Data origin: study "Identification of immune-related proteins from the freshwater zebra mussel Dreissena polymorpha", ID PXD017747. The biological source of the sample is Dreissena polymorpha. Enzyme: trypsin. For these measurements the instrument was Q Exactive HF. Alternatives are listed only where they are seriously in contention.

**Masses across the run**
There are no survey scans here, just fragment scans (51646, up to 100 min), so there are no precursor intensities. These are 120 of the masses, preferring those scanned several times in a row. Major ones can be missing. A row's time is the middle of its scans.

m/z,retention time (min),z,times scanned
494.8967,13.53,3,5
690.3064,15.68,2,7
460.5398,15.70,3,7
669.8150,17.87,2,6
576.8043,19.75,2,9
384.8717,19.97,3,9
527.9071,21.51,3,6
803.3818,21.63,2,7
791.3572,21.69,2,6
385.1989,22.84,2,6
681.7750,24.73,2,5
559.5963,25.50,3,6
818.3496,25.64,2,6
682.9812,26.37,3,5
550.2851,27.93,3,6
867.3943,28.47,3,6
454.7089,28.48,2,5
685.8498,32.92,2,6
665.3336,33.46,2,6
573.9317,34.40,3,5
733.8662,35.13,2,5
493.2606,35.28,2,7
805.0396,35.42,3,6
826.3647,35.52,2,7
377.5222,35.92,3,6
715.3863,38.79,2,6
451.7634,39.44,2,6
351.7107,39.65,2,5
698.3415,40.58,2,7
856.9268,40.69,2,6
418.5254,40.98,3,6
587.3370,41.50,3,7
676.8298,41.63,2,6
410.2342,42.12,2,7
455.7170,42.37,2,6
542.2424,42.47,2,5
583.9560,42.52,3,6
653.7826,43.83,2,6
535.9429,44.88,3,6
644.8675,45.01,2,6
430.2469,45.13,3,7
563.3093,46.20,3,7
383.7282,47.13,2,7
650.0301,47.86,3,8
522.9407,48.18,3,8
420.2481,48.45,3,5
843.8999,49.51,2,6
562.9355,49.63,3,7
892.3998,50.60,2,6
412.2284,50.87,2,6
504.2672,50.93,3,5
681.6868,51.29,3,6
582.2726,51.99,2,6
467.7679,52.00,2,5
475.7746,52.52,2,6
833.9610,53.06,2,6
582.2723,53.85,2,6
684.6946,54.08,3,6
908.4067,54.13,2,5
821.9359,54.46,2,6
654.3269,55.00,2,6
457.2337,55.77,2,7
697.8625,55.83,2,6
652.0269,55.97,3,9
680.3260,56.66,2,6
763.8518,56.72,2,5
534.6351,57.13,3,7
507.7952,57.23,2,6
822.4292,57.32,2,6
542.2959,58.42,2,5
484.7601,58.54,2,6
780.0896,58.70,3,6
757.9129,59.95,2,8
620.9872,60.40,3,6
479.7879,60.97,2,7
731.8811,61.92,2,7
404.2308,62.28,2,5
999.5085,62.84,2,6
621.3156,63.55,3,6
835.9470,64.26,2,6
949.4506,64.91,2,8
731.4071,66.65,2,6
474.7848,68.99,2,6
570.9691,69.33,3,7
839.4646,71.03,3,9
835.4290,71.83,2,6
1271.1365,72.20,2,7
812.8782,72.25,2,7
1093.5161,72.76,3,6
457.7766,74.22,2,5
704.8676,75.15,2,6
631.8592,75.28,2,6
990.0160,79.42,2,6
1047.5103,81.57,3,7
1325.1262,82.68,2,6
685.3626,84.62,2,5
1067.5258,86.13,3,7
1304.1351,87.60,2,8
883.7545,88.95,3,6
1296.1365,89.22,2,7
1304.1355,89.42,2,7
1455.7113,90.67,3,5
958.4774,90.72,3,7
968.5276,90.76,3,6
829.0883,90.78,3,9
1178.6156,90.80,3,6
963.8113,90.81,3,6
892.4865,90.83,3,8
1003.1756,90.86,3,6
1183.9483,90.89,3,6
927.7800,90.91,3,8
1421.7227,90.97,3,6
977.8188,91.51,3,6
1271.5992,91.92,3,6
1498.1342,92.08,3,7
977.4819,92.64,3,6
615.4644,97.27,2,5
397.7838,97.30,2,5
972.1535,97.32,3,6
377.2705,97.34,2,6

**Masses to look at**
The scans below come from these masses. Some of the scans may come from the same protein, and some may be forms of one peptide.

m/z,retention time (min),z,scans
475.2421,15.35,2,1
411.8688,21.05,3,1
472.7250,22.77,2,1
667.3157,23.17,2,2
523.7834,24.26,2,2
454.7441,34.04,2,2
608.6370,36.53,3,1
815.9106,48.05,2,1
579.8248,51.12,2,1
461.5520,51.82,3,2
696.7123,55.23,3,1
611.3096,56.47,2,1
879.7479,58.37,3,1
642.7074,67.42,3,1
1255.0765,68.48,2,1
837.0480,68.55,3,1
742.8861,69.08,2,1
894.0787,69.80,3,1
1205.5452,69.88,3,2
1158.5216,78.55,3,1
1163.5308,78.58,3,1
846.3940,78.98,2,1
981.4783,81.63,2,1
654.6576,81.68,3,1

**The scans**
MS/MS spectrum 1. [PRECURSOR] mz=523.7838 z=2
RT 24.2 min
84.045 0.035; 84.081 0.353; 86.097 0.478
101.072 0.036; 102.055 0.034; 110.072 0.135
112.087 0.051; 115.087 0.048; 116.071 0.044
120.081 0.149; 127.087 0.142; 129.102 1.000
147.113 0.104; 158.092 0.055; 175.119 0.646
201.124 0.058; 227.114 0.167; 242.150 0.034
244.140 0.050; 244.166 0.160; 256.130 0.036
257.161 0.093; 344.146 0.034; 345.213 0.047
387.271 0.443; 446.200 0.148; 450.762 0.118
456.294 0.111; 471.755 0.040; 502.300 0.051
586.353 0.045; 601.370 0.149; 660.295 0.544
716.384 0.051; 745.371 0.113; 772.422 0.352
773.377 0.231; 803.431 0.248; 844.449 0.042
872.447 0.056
Matches: {"SRSDVDLVR": "99%"}
Source protein: GMP reductase (DPMN_171587, A0A9D4DZE6)
Ions assigned:
175.119	y1
660.295	b6
86.097	immonium L/I
387.271	y3
803.431	y7
773.377	b7
227.114	b2-NH3
601.370	y5
446.200	b4
257.161	y2-NH3
872.447	b8
158.092	y1-NH3
502.300	y4
716.384	y6
112.087	immonium R-NH3
244.140	b2
844.449	a8
471.755	y8-NH3^2+

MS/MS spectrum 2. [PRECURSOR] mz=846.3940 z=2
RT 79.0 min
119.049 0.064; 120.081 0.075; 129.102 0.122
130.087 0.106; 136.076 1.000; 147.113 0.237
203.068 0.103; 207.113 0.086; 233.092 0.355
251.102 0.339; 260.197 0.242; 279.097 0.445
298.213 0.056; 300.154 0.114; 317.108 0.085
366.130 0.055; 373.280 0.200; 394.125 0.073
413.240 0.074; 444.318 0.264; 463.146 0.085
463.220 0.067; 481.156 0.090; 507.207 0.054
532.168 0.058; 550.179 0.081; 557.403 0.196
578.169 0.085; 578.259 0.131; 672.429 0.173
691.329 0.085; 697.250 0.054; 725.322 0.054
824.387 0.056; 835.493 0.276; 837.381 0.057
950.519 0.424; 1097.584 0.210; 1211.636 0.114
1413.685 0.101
Matches: {"YDSDNFDYDLALLK": "99%"}
Source protein: Peptidase S1 domain-containing protein (DPMN_026703, A0A9D4RDS5)
Ions assigned:
136.076	immonium Y
279.097	b2
950.519	y8
251.102	a2
835.493	y7
444.318	y4
260.197	y2
147.113	y1
1097.584	y9
373.280	y3
557.403	y5
672.429	y6
129.102	y1-H2O
1211.636	y10
300.154	int DLA
130.087	y1-NH3
203.068	int DS
1413.685	y12
481.156	b4
463.146	b4-H2O
578.169	b5-NH3
317.108	int SDN
120.081	immonium F
413.240	int DLAL
394.125	int DYD
463.220	int YDLA
837.381	parent-H2O^2+
298.213	int LAL
366.130	b3
507.207	int DYDL

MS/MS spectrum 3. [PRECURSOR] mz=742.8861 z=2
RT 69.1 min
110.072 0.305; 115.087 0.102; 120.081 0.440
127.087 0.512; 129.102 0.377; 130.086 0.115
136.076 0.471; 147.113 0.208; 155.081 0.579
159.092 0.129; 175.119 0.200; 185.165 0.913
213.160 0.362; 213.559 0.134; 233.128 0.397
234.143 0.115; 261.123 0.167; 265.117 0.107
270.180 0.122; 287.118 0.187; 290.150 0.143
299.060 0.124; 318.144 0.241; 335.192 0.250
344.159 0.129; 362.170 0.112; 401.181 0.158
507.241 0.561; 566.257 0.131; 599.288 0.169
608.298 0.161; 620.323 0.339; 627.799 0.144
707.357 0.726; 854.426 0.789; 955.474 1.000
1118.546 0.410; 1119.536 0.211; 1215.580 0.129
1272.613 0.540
Matches: {"VLGPYTFSIGDTSK": "99%"}
Source protein: E1 ubiquitin-activating enzyme (DPMN_121144, A0A9D4JP70)
Ions assigned:
955.474	y9
185.165	a2
854.426	y8
707.357	y7
155.081	int GP
507.241	y5
1272.613	y12
127.087	int GP-CO
136.076	immonium Y
120.081	immonium F
1118.546	y10
233.128	int PY-CO
129.102	y1-H2O
213.160	b2
620.323	y6
335.192	y3
318.144	int GPY
147.113	y1
599.288	y11-H2O^2+
261.123	int PY
608.298	y11^2+
627.799	y12-H2O^2+
1215.580	y11
344.159	int PYT-H2O
270.180	b3
130.086	y1-NH3
234.143	y2
362.170	int PYT
265.117	int YT

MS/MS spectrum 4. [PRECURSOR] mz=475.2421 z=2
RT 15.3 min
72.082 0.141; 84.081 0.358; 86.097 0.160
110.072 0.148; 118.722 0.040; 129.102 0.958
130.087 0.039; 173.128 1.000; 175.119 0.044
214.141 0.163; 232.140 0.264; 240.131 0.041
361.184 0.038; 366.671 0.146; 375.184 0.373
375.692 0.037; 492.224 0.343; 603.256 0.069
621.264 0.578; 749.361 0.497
Matches: {"SIKEMEGR": "99%"}
Source protein: Uncharacterized protein (DPMN_135829, A0A9D4JC29)
Ions assigned:
173.128	a2
621.264	y5
749.361	y6
375.184	y6^2+
84.081	immonium K-NH3
492.224	y4
232.140	y2
86.097	immonium L/I
366.671	y6-NH3^2+
603.256	y5-H2O
175.119	y1
361.184	y3

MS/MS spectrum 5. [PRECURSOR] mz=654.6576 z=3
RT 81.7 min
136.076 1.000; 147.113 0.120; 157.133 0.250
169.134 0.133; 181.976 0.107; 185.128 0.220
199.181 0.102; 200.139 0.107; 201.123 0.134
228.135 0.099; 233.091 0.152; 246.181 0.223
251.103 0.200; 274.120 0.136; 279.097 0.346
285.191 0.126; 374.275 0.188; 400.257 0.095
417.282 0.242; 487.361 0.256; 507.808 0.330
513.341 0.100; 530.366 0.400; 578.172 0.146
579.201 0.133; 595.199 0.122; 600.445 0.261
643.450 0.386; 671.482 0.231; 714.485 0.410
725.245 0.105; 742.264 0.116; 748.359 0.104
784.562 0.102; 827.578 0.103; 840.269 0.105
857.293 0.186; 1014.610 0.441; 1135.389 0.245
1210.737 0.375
Against scan 2, this peptide measures about 270.18 Da heavier. Shared peaks include scan 2's b2 and y1. Shifted by that mass: that scan's y2 to 530.366 (y4 here), y3 to 643.450 (y5 here), y4 to 714.485 (y6 here), y5 to 827.578 (y7 here).
Matches: {"YDSDNFDYDLALLK(carb)VK": "90%"}
Source protein: Peptidase S1 domain-containing protein (DPMN_026703, A0A9D4RDS5)
Ions assigned:
136.076	immonium Y
714.485	y6
530.366	y4
643.450	y5
279.097	b2
157.133	int LA-CO
1135.389	b9
417.282	y3
246.181	y2
185.128	int LA
251.103	a2
857.293	b7
578.172	b5-NH3
285.191	int LK(carb)
595.199	b5
147.113	y1
742.264	b6
840.269	b7-NH3
725.245	b6-NH3
827.578	y7
513.341	y4-NH3
400.257	y3-NH3

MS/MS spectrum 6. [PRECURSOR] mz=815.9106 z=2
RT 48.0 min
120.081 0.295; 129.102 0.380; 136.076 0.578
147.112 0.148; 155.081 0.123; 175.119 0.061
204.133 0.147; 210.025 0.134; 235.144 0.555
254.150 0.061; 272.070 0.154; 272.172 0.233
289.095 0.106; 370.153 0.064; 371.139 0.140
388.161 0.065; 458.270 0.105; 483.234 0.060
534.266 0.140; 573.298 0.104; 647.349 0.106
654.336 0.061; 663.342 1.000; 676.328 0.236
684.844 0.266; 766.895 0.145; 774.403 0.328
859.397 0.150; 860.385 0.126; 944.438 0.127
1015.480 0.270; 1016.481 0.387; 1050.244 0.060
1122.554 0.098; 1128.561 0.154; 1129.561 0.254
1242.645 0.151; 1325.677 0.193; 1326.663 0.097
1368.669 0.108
Matches: {"(carb)-YVPGVKC(cam)HISGWGK": "35%", "something else": "65%"}
Source protein: Peptidase S1 domain-containing protein (DPMN_026703, A0A9D4RDS5), if the peptide is right
Ions assigned:
663.342	y12^2+
136.076	immonium Y
129.102	y1-H2O
1325.677	y12
147.112	y1
204.133	y2
534.266	y5
944.438	y8
647.349	y6
388.161	int SGWG
254.150	int VPG
654.336	y12-H2O^2+

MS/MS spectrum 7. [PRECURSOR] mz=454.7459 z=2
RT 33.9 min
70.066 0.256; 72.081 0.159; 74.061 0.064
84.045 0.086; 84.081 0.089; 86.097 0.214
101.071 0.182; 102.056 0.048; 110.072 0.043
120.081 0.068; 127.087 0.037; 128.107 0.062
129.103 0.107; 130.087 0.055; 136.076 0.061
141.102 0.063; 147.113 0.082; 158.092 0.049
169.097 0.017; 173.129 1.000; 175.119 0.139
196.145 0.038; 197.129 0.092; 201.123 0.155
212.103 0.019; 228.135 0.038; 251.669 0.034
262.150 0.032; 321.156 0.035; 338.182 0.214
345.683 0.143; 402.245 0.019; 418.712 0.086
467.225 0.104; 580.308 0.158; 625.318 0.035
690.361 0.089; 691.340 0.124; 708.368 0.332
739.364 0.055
Matches: {"TVQIEYR": "99%"}
Source protein: GMP reductase (DPMN_171587, A0A9D4DZE6)
Ions assigned:
173.129	a2
708.368	y5
86.097	immonium L/I
338.182	y2
101.071	immonium Q
72.081	immonium V
580.308	y4
201.123	b2
345.683	y5-H2O^2+
175.119	y1
691.340	y5-NH3
467.225	y3
690.361	y5-H2O
84.045	immonium E-H2O
74.061	a1
136.076	immonium Y
158.092	y1-NH3
102.056	immonium E
228.135	int VQ
321.156	y2-NH3

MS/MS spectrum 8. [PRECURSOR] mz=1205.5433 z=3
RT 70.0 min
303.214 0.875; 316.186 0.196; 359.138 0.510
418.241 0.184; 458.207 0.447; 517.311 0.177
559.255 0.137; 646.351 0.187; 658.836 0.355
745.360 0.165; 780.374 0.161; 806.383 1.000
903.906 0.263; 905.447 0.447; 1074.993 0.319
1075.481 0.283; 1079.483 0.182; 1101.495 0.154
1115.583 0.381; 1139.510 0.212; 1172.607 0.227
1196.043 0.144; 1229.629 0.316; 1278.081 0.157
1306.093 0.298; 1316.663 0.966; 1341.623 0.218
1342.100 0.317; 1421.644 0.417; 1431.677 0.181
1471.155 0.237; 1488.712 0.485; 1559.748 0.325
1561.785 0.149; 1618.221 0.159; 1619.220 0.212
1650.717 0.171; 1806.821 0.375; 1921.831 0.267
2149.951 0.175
Matches: {"TLTPNM(ox)VC(cam)AGYLEGGIDSC(cam)AGDSGGPLVC(cam)EVDRK": "99%"}
Source protein: Peptidase S1 domain-containing protein (DPMN_026703, A0A9D4RDS5)
Ions assigned:
806.383	y6
1316.663	y12
303.214	y2
359.138	int PNM(ox)
1488.712	y14
458.207	int PNM(ox)V
905.447	y7
1421.644	y27^2+
1115.583	y9
1806.821	y17
658.836	y12^2+
1559.748	y15
1074.993	y21^2+
1229.629	y11
1306.093	y25^2+
1921.831	y18
903.906	y17^2+
1471.155	y28^2+
1172.607	y10
1341.623	y26^2+
1139.510	y22^2+
316.186	b3
646.351	y5
418.241	y3
1431.677	y13
517.311	y4
780.374	y15^2+
1196.043	y23^2+

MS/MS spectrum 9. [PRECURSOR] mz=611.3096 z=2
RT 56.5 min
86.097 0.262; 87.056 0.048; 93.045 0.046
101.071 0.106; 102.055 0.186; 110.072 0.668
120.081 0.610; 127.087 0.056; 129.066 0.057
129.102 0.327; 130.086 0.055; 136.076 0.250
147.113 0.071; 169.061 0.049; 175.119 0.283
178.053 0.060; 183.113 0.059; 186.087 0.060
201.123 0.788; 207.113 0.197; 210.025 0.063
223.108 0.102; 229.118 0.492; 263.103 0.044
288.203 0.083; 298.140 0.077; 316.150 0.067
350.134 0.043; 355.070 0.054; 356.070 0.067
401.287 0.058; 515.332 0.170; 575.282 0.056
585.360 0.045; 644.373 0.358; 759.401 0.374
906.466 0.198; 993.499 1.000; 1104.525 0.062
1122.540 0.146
Matches: {"VESFDENLIR": "99%"}
Source protein: E1 ubiquitin-activating enzyme (DPMN_121144, A0A9D4JP70)
Ions assigned:
993.499	y8
201.123	a2
120.081	immonium F
229.118	b2
759.401	y6
644.373	y5
175.119	y1
86.097	immonium L/I
906.466	y7
102.055	immonium E
515.332	y4
1122.540	y9
288.203	y2
298.140	b3-H2O
316.150	b3
1104.525	y9-H2O
401.287	y3
87.056	immonium N
263.103	int FD
350.134	int SFD

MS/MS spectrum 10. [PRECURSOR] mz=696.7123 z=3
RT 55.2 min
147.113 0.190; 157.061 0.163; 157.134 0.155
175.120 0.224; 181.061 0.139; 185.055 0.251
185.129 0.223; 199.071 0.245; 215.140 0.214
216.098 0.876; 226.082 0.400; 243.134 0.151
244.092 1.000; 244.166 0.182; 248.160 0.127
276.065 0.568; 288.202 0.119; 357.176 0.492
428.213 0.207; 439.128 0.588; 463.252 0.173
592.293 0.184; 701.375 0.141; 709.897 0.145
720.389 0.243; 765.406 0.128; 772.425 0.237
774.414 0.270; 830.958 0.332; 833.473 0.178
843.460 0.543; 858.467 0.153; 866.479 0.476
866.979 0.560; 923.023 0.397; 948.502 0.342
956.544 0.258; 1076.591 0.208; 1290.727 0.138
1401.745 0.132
Matches: {"NELALEQTLKDIKETNTK": "99%"}
Source protein: Uncharacterized protein (DPMN_135829, A0A9D4JC29)
Ions assigned:
244.092	b2
216.098	a2
866.979	y15^2+ isotope
357.176	b3
866.479	y15^2+
226.082	b2-H2O
923.023	y16^2+
948.502	y8
830.958	y14^2+
774.414	y13^2+
720.389	y6
185.129	int LA
215.140	int TL
1076.591	y9
428.213	b4
147.113	y1
592.293	y5
833.473	y7
463.252	y4
157.134	int LA-CO
243.134	int EL
709.897	y12^2+
1290.727	y11
1401.745	y12-NH3
765.406	y13-H2O^2+
248.160	y2

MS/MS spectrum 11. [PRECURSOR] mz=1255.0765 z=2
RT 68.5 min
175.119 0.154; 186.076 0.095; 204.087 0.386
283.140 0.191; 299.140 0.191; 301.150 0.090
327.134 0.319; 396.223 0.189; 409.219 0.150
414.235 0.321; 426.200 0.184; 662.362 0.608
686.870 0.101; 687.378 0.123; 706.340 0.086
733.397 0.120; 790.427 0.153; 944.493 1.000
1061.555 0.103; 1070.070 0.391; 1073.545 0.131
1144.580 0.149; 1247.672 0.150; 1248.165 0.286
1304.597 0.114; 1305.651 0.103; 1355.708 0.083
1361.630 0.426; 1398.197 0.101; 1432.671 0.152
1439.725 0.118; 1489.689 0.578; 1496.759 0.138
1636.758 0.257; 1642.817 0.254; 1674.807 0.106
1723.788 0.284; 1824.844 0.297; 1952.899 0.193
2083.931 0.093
Matches: {"YYVMGATSFGAGC(cam)AEPNAPGVYAR": "90%"}
Source protein: Peptidase S1 domain-containing protein (DPMN_026703, A0A9D4RDS5)
Ions assigned:
944.493	y9
662.362	y6
1489.689	y15
1361.630	y13
327.134	b2
1824.844	y18
1723.788	y17
1636.758	y16
1952.899	y20
283.140	int PNA
299.140	a2
426.200	b3
175.119	y1
1432.671	y14
409.219	y3
1144.580	y11
1073.545	y10
733.397	y7
1304.597	y12
2083.931	y21

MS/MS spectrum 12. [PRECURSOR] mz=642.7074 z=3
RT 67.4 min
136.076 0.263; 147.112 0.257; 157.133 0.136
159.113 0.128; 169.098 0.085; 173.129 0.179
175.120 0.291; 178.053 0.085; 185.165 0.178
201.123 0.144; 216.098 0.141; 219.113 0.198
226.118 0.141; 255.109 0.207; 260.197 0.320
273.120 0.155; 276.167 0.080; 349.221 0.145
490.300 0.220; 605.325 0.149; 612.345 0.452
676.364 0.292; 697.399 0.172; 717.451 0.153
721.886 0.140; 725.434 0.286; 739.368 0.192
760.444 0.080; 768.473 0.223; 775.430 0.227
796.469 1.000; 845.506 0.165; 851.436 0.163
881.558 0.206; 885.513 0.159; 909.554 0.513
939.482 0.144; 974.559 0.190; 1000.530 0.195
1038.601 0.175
Matches: {"VLRNELALEQTLK(carb)DIK": "60%", "VIRNELALEQTLK(carb)DIK": "30%"}
The I/L forms fit the peaks equally well.
Source protein: Uncharacterized protein (DPMN_135829, A0A9D4JC29)
Ions assigned under the best match:
796.469	b7
909.554	b8
612.345	b5
260.197	y2
725.434	b6
147.112	y1
768.473	a7
881.558	a8
1000.530	y8-NH3
185.165	a2
1038.601	b9
760.444	y6

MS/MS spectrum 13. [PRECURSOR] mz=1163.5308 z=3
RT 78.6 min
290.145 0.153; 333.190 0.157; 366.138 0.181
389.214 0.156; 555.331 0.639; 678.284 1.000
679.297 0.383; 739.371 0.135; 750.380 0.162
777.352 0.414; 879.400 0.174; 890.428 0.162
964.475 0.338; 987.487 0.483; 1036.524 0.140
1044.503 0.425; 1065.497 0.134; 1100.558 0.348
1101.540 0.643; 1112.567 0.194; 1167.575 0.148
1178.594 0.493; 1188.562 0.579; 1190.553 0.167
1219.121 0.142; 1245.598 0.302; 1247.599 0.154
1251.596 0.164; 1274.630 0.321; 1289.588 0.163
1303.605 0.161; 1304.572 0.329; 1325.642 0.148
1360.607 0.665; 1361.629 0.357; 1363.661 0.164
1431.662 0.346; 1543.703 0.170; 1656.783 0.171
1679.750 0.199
Matches: {"TLTPNM(ox)VC(cam)AGYLEGGIDSC(cam)AGDSGGPLVC(cam)EVDR as its M+2 isotope": "80%", "TLTPN(deam)M(ox)VC(cam)AGYLEGGIDSC(cam)AGDSGGPLVC(cam)EVDR as its M+1 isotope": "5%"}
The 1 Da shift has two readings: isotope or deamidation.
Source protein: Peptidase S1 domain-containing protein (DPMN_026703, A0A9D4RDS5)
Ions assigned under the best match:
678.284	y5
1360.607	y13
1101.540	y10
1188.562	y11
987.487	y8
1044.503	y9
777.352	y6
1431.662	y14
890.428	y7
1303.605	y12
389.214	y3
290.145	y2

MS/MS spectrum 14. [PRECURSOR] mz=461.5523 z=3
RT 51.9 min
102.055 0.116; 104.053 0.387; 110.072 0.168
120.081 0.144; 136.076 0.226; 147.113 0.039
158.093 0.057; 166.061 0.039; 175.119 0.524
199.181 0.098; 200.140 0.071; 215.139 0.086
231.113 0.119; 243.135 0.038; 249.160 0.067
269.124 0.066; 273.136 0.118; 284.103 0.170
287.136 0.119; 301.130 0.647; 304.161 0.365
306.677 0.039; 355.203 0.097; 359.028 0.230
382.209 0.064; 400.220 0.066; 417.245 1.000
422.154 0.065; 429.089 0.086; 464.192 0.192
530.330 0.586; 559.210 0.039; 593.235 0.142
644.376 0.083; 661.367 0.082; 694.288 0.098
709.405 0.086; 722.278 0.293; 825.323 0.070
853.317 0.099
Matches: {"YHYEEMLLER": "99%"}
Source protein: a variant or close relative of Uncharacterized protein (DPMN_135829, A0A9D4JC29)
Ions assigned:
417.245	y3
301.130	b2
530.330	y4
175.119	y1
104.053	immonium M
304.161	y2
722.278	b5
136.076	immonium Y
464.192	b3
110.072	immonium H
593.235	b4
287.136	y2-NH3
273.136	a2
102.055	immonium E
853.317	b6
215.139	int LE-CO
661.367	y5
825.323	a6
400.220	y3-NH3
422.154	int YEE
158.093	y1-NH3
243.135	int LE

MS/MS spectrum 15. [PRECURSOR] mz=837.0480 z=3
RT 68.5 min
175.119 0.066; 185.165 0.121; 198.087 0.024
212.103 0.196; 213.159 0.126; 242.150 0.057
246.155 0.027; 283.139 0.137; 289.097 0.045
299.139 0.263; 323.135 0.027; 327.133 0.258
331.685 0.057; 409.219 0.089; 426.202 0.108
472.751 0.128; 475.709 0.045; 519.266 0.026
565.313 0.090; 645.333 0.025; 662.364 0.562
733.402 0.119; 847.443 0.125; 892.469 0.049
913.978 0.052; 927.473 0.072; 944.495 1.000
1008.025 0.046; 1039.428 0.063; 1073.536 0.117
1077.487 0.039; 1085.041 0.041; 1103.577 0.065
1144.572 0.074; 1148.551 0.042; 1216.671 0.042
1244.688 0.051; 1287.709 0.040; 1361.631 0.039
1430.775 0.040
The same neutral mass as scan 11, at another charge and at about the same time. Shared peaks include that scan's y1, y3, y6, y7, y9, y10, y11 and y13.
Matches: {"YYVMGATSFGAGC(cam)AEPNAPGVYAR": "99%"}
Source protein: Peptidase S1 domain-containing protein (DPMN_026703, A0A9D4RDS5)
Ions assigned:
944.495	y9
662.364	y6
299.139	a2
327.133	b2
212.103	int PN
283.139	int PNA
472.751	y9^2+
847.443	y8
733.402	y7
1073.536	y10
426.202	b3
565.313	y5
409.219	y3
1144.572	y11
927.473	y9-NH3
175.119	y1
331.685	y6^2+
289.097	int AGC(cam)
1077.487	b10
1361.631	y13
246.155	y2
645.333	y6-NH3

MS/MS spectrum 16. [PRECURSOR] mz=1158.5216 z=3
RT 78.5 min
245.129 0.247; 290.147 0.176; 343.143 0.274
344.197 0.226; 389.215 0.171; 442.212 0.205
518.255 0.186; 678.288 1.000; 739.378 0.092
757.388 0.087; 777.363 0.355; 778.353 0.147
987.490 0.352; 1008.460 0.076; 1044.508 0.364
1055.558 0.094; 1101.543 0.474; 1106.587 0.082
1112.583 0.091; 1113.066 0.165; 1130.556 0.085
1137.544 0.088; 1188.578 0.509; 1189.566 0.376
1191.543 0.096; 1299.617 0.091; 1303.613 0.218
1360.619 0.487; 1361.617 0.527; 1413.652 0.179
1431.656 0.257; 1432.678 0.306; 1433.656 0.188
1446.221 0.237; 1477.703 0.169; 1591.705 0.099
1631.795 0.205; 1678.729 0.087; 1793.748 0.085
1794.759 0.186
Matches: {"TLTPNMVC(cam)AGYLEGGIDSC(cam)AGDSGGPLVC(cam)EVDR as its M+3 isotope": "99%"}
Source protein: Peptidase S1 domain-containing protein (DPMN_026703, A0A9D4RDS5)
Ions assigned:
678.288	y5
1361.617	y13 isotope
1188.578	y11
1360.619	y13
1101.543	y10
1044.508	y9
777.363	y6
987.490	y8
1432.678	b13-H2O
343.143	int PNM
1431.656	y14
1303.613	y12
442.212	int PNMV
1433.656	b13-NH3
1794.759	y17 isotope
518.255	y4
1413.652	y14-H2O
290.147	y2
389.215	y3
1591.705	y15
739.378	b7-H2O
757.388	b7
1678.729	y16
1793.748	y17

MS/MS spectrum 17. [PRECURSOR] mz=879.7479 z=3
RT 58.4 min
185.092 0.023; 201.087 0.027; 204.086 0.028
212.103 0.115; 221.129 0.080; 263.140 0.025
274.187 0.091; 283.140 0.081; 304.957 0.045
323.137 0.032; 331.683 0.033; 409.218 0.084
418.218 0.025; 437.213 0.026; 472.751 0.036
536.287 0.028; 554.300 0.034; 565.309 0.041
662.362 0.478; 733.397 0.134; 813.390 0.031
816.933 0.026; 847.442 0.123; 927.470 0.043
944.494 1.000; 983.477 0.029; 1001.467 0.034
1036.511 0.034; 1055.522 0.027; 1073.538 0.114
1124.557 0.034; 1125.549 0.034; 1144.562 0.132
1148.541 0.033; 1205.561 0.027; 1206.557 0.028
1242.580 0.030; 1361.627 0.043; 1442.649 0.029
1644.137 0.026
Compared with scan 11, the neutral mass is about 128.08 Da heavier. Shared peaks include scan 11's y3, y6, y7, y9, y10, y11 and y13.
Matches: {"KYYVMGATSFGAGC(cam)AEPNAPGVYAR": "99%"}
Source protein: Peptidase S1 domain-containing protein (DPMN_026703, A0A9D4RDS5)
Ions assigned:
944.494	y9
662.362	y6
733.397	y7
1144.562	y11
847.442	y8
212.103	int PN
1073.538	y10
409.218	y3
283.140	int PNA
1361.627	y13
927.470	y9-NH3
565.309	y5
472.751	y9^2+
1001.467	b9
554.300	b4
331.683	y6^2+
1148.541	b10
813.390	b7
983.477	b9-H2O
1206.557	b11 isotope
536.287	b4-H2O
1055.522	y10-H2O
201.087	int AE
1205.561	b11
437.213	b3-H2O
263.140	int YV

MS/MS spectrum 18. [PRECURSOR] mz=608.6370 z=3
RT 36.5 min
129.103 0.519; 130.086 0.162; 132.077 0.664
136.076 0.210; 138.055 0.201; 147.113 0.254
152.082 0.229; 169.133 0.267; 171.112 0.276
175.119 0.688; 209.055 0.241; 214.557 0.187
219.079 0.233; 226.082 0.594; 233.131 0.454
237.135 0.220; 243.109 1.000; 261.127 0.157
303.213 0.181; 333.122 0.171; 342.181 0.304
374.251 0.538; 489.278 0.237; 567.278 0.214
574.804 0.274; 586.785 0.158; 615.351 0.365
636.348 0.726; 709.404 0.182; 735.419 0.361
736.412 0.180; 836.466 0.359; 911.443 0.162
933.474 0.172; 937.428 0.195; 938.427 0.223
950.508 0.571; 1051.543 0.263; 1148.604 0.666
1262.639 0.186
Matches: unassigned
Part of the spectrum fits: NQVAM(ox)NPTNTVFDAKR, charge 3, m/z 607.97; its peaks: y1 175.119, b2 243.109, y2 303.213, y3 374.251, y4 489.278, y5 636.348, y6 735.419, y7 836.466, y8 950.508, y10 1148.604

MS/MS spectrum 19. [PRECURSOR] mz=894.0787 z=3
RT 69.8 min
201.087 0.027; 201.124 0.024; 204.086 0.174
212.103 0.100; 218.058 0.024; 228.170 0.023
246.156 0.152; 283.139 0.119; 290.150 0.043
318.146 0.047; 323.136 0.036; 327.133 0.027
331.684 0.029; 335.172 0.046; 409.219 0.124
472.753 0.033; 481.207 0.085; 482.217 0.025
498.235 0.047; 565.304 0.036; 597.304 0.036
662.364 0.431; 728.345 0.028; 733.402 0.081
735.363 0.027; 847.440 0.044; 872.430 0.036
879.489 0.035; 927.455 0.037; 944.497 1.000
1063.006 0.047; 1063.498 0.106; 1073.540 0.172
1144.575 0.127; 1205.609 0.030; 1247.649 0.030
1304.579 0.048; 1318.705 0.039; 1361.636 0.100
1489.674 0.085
Compared with scan 17, this peptide measures about 42.99 Da heavier. Recurring here: scan 17's y6^2+, y7, y8, y9, y9^2+, y10, y11 and y13. Shifted by that mass: that scan's b4 to 597.304.
Matches: {"K(carb)YYVMGATSFGAGC(cam)AEPNAPGVYAR": "70%", "(carb)-KYYVMGATSFGAGC(cam)AEPNAPGVYAR": "20%"}
These differ only in where the modification sits.
Source protein: Peptidase S1 domain-containing protein (DPMN_026703, A0A9D4RDS5)
Ions assigned under the best match:
944.497	y9
662.364	y6
1073.540	y10
246.156	y2
1144.575	y11
409.219	y3
283.139	int PNA
1361.636	y13
212.103	int PN
1489.674	y15
481.207	b3-NH3
733.402	y7
498.235	b3
318.146	b2-NH3
335.172	b2
847.440	y8
290.150	b4-H2O^2+
597.304	b4
565.304	y5
472.753	y9^2+
331.684	y6^2+
728.345	b5
327.133	int YY
201.087	int AE
218.058	int GC(cam)

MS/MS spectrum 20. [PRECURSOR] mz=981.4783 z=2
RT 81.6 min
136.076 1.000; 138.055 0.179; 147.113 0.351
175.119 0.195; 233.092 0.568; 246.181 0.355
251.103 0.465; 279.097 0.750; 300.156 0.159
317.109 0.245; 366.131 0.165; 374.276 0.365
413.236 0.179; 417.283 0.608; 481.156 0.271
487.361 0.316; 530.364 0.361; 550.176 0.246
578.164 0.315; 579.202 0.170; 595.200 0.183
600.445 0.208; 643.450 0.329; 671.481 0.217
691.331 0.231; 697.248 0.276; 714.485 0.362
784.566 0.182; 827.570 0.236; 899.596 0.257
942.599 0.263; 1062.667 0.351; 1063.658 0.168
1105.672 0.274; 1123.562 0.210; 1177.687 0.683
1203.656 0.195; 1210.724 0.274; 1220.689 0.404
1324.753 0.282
Same neutral mass as scan 5, at another charge and at about the same time. The peaks in common include scan 5's b5, y1, y2, y3, y4, y5, y6 and y7.
Matches: {"YDSDNFDYDLALLK(carb)VK": "90%"}
Source protein: Peptidase S1 domain-containing protein (DPMN_026703, A0A9D4RDS5)
Ions assigned:
136.076	immonium Y
279.097	b2
417.283	y3
251.103	a2
1220.689	y10
714.485	y6
530.364	y4
246.181	y2
147.113	y1
643.450	y5
481.156	b4
942.599	y8
317.109	int SDN
827.570	y7
1203.656	y10-NH3
595.200	b5
413.236	int DLAL
366.131	b3
300.156	int DLA

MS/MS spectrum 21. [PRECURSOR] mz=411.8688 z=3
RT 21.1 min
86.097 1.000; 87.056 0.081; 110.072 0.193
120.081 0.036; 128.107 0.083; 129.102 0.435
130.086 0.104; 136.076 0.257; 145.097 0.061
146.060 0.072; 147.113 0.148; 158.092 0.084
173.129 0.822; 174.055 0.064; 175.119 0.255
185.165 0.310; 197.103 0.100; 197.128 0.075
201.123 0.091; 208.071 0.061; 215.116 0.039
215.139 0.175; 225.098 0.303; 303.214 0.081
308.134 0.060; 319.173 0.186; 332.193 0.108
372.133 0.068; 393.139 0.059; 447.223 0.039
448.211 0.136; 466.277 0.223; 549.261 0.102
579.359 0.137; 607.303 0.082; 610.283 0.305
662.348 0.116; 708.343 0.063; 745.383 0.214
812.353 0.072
Matches: {"SLSHM(ox)LTESGR": "99%"}
Source protein: Uncharacterized protein (DPMN_135829, A0A9D4JC29)
Ions assigned:
86.097	immonium L/I
173.129	a2
225.098	int SH
175.119	y1
745.383	y7-CH4SO
110.072	immonium H
319.173	y3
215.139	int LT
448.211	y4
662.348	y6
549.261	y5
197.103	int SH-CO
201.123	b2
158.092	y1-NH3
197.128	int LT-H2O
372.133	int SHM(ox)
215.116	y2-NH3

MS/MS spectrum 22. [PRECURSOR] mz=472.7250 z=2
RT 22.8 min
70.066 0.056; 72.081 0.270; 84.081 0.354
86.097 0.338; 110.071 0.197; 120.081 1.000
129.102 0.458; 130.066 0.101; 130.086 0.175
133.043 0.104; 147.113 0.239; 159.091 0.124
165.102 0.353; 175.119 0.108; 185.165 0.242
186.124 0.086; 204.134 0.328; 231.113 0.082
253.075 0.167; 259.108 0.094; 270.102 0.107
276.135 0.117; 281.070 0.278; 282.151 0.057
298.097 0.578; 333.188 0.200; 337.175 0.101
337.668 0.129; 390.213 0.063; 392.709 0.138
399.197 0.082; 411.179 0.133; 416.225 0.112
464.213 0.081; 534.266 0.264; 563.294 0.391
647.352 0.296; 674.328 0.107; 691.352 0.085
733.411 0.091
Matches: {"C(cam)HISGWGK": "99%"}
Source protein: Peptidase S1 domain-containing protein (DPMN_026703, A0A9D4RDS5)
Ions assigned:
298.097	b2
129.102	y1-H2O
84.081	immonium K-NH3
86.097	immonium L/I
204.134	y2
647.352	y6
534.266	y5
147.113	y1
110.071	immonium H
130.086	y1-NH3
392.709	y7^2+
411.179	b3
159.091	immonium W
270.102	a2
133.043	a1
186.124	y2-H2O
464.213	parent-NH3^2+
390.213	y3

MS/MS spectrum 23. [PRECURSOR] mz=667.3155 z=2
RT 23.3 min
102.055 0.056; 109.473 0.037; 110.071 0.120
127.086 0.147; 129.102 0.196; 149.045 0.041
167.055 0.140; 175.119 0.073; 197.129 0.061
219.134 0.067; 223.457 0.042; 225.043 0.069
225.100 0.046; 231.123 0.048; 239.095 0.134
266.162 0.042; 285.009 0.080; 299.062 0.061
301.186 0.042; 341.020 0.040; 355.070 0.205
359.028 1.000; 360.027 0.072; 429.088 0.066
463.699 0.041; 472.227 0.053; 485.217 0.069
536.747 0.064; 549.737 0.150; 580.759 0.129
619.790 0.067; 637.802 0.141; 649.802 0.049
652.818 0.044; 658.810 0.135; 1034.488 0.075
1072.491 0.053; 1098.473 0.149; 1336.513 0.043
Matches: not identified

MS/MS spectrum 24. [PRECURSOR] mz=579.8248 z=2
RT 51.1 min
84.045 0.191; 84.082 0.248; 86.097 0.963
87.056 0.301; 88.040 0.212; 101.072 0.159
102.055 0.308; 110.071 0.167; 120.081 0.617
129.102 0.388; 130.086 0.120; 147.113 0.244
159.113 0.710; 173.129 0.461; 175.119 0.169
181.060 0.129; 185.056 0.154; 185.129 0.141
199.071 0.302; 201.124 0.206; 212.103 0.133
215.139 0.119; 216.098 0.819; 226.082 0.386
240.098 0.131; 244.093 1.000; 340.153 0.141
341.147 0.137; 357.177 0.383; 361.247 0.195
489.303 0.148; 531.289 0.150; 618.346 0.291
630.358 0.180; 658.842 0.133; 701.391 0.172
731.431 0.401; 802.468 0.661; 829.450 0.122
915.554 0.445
Relative to scan 10, this peptide measures about 929.48 Da lighter. Recurring here: scan 10's b2, b3 and y1. Shifted by that mass: scan 10's y11 to 361.247 (y3 here).
Matches: {"NELALEQTLK": "99%"}
Source protein: Uncharacterized protein (DPMN_135829, A0A9D4JC29)
Ions assigned:
244.093	b2
86.097	immonium L/I
216.098	a2
802.468	y7
915.554	y8
731.431	y6
129.102	y1-H2O
226.082	b2-H2O
357.177	b3
102.055	immonium E
87.056	a1
618.346	y5
84.082	immonium K-NH3
147.113	y1
361.247	y3
84.045	immonium E-H2O
101.072	immonium Q
489.303	y4
340.153	b3-NH3
185.129	int LA
130.086	y1-NH3
215.139	int TL

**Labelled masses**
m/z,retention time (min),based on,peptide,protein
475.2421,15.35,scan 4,SIKEMEGR,Uncharacterized protein (A0A9D4JC29)
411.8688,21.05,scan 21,SLSHM(ox)LTESGR,Uncharacterized protein (A0A9D4JC29)
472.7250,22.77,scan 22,C(cam)HISGWGK,Peptidase S1 domain-containing protein (A0A9D4RDS5)
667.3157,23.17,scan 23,not assigned,-
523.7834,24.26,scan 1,SRSDVDLVR,GMP reductase (A0A9D4DZE6)
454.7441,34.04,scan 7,TVQIEYR,GMP reductase (A0A9D4DZE6)
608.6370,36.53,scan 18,not assigned,-
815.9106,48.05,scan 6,(carb)-YVPGVKC(cam)HISGWGK (only a guess),"Peptidase S1 domain-containing protein (A0A9D4RDS5), if the peptide is right"
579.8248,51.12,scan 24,NELALEQTLK,Uncharacterized protein (A0A9D4JC29)
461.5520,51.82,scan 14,YHYEEMLLER,a variant or close relative of Uncharacterized protein (A0A9D4JC29)
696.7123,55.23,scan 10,NELALEQTLKDIKETNTK,Uncharacterized protein (A0A9D4JC29)
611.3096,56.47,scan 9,VESFDENLIR,E1 ubiquitin-activating enzyme (A0A9D4JP70)
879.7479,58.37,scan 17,KYYVMGATSFGAGC(cam)AEPNAPGVYAR,Peptidase S1 domain-containing protein (A0A9D4RDS5)
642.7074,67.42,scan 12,VLRNELALEQTLK(carb)DIK (I or L uncertain),Uncharacterized protein (A0A9D4JC29)
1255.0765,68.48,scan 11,YYVMGATSFGAGC(cam)AEPNAPGVYAR,Peptidase S1 domain-containing protein (A0A9D4RDS5)
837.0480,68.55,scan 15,YYVMGATSFGAGC(cam)AEPNAPGVYAR,Peptidase S1 domain-containing protein (A0A9D4RDS5)
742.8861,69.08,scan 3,VLGPYTFSIGDTSK,E1 ubiquitin-activating enzyme (A0A9D4JP70)
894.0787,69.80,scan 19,K(carb)YYVMGATSFGAGC(cam)AEPNAPGVYAR (site uncertain),Peptidase S1 domain-containing protein (A0A9D4RDS5)
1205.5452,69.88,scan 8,TLTPNM(ox)VC(cam)AGYLEGGIDSC(cam)AGDSGGPLVC(cam)EVDRK,Peptidase S1 domain-containing protein (A0A9D4RDS5)
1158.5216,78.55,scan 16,TLTPNMVC(cam)AGYLEGGIDSC(cam)AGDSGGPLVC(cam)EVDR as its M+3 isotope,Peptidase S1 domain-containing protein (A0A9D4RDS5)
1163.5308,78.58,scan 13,TLTPNM(ox)VC(cam)AGYLEGGIDSC(cam)AGDSGGPLVC(cam)EVDR as its M+2 isotope (uncertain),Peptidase S1 domain-containing protein (A0A9D4RDS5)
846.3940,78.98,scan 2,YDSDNFDYDLALLK,Peptidase S1 domain-containing protein (A0A9D4RDS5)
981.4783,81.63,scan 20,YDSDNFDYDLALLK(carb)VK,Peptidase S1 domain-containing protein (A0A9D4RDS5)
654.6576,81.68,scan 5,YDSDNFDYDLALLK(carb)VK,Peptidase S1 domain-containing protein (A0A9D4RDS5)

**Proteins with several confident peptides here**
- Scans 1 and 7: 2 peptides of GMP reductase (DPMN_171587, A0A9D4DZE6). These scans cover residues 26-34 and 292-298 of its 351 residues.
- Scans 2, 5, 8, 11, 13, 15, 16, 17, 19, 20 and 22: 7 peptides of Peptidase S1 domain-containing protein (DPMN_026703, A0A9D4RDS5). These scans cover residues 76-91, 122-129 and 157-214 of its 230 residues. Scan 6 may belong here too.
- Scans 3 and 9: 2 peptides of E1 ubiquitin-activating enzyme (DPMN_121144, A0A9D4JP70). These scans cover residues 262-275 and 366-375 of its 1047 residues.
- Scans 4, 10, 12, 14, 21 and 24: 6 peptides of Uncharacterized protein (DPMN_135829, A0A9D4JC29) or of its close relatives.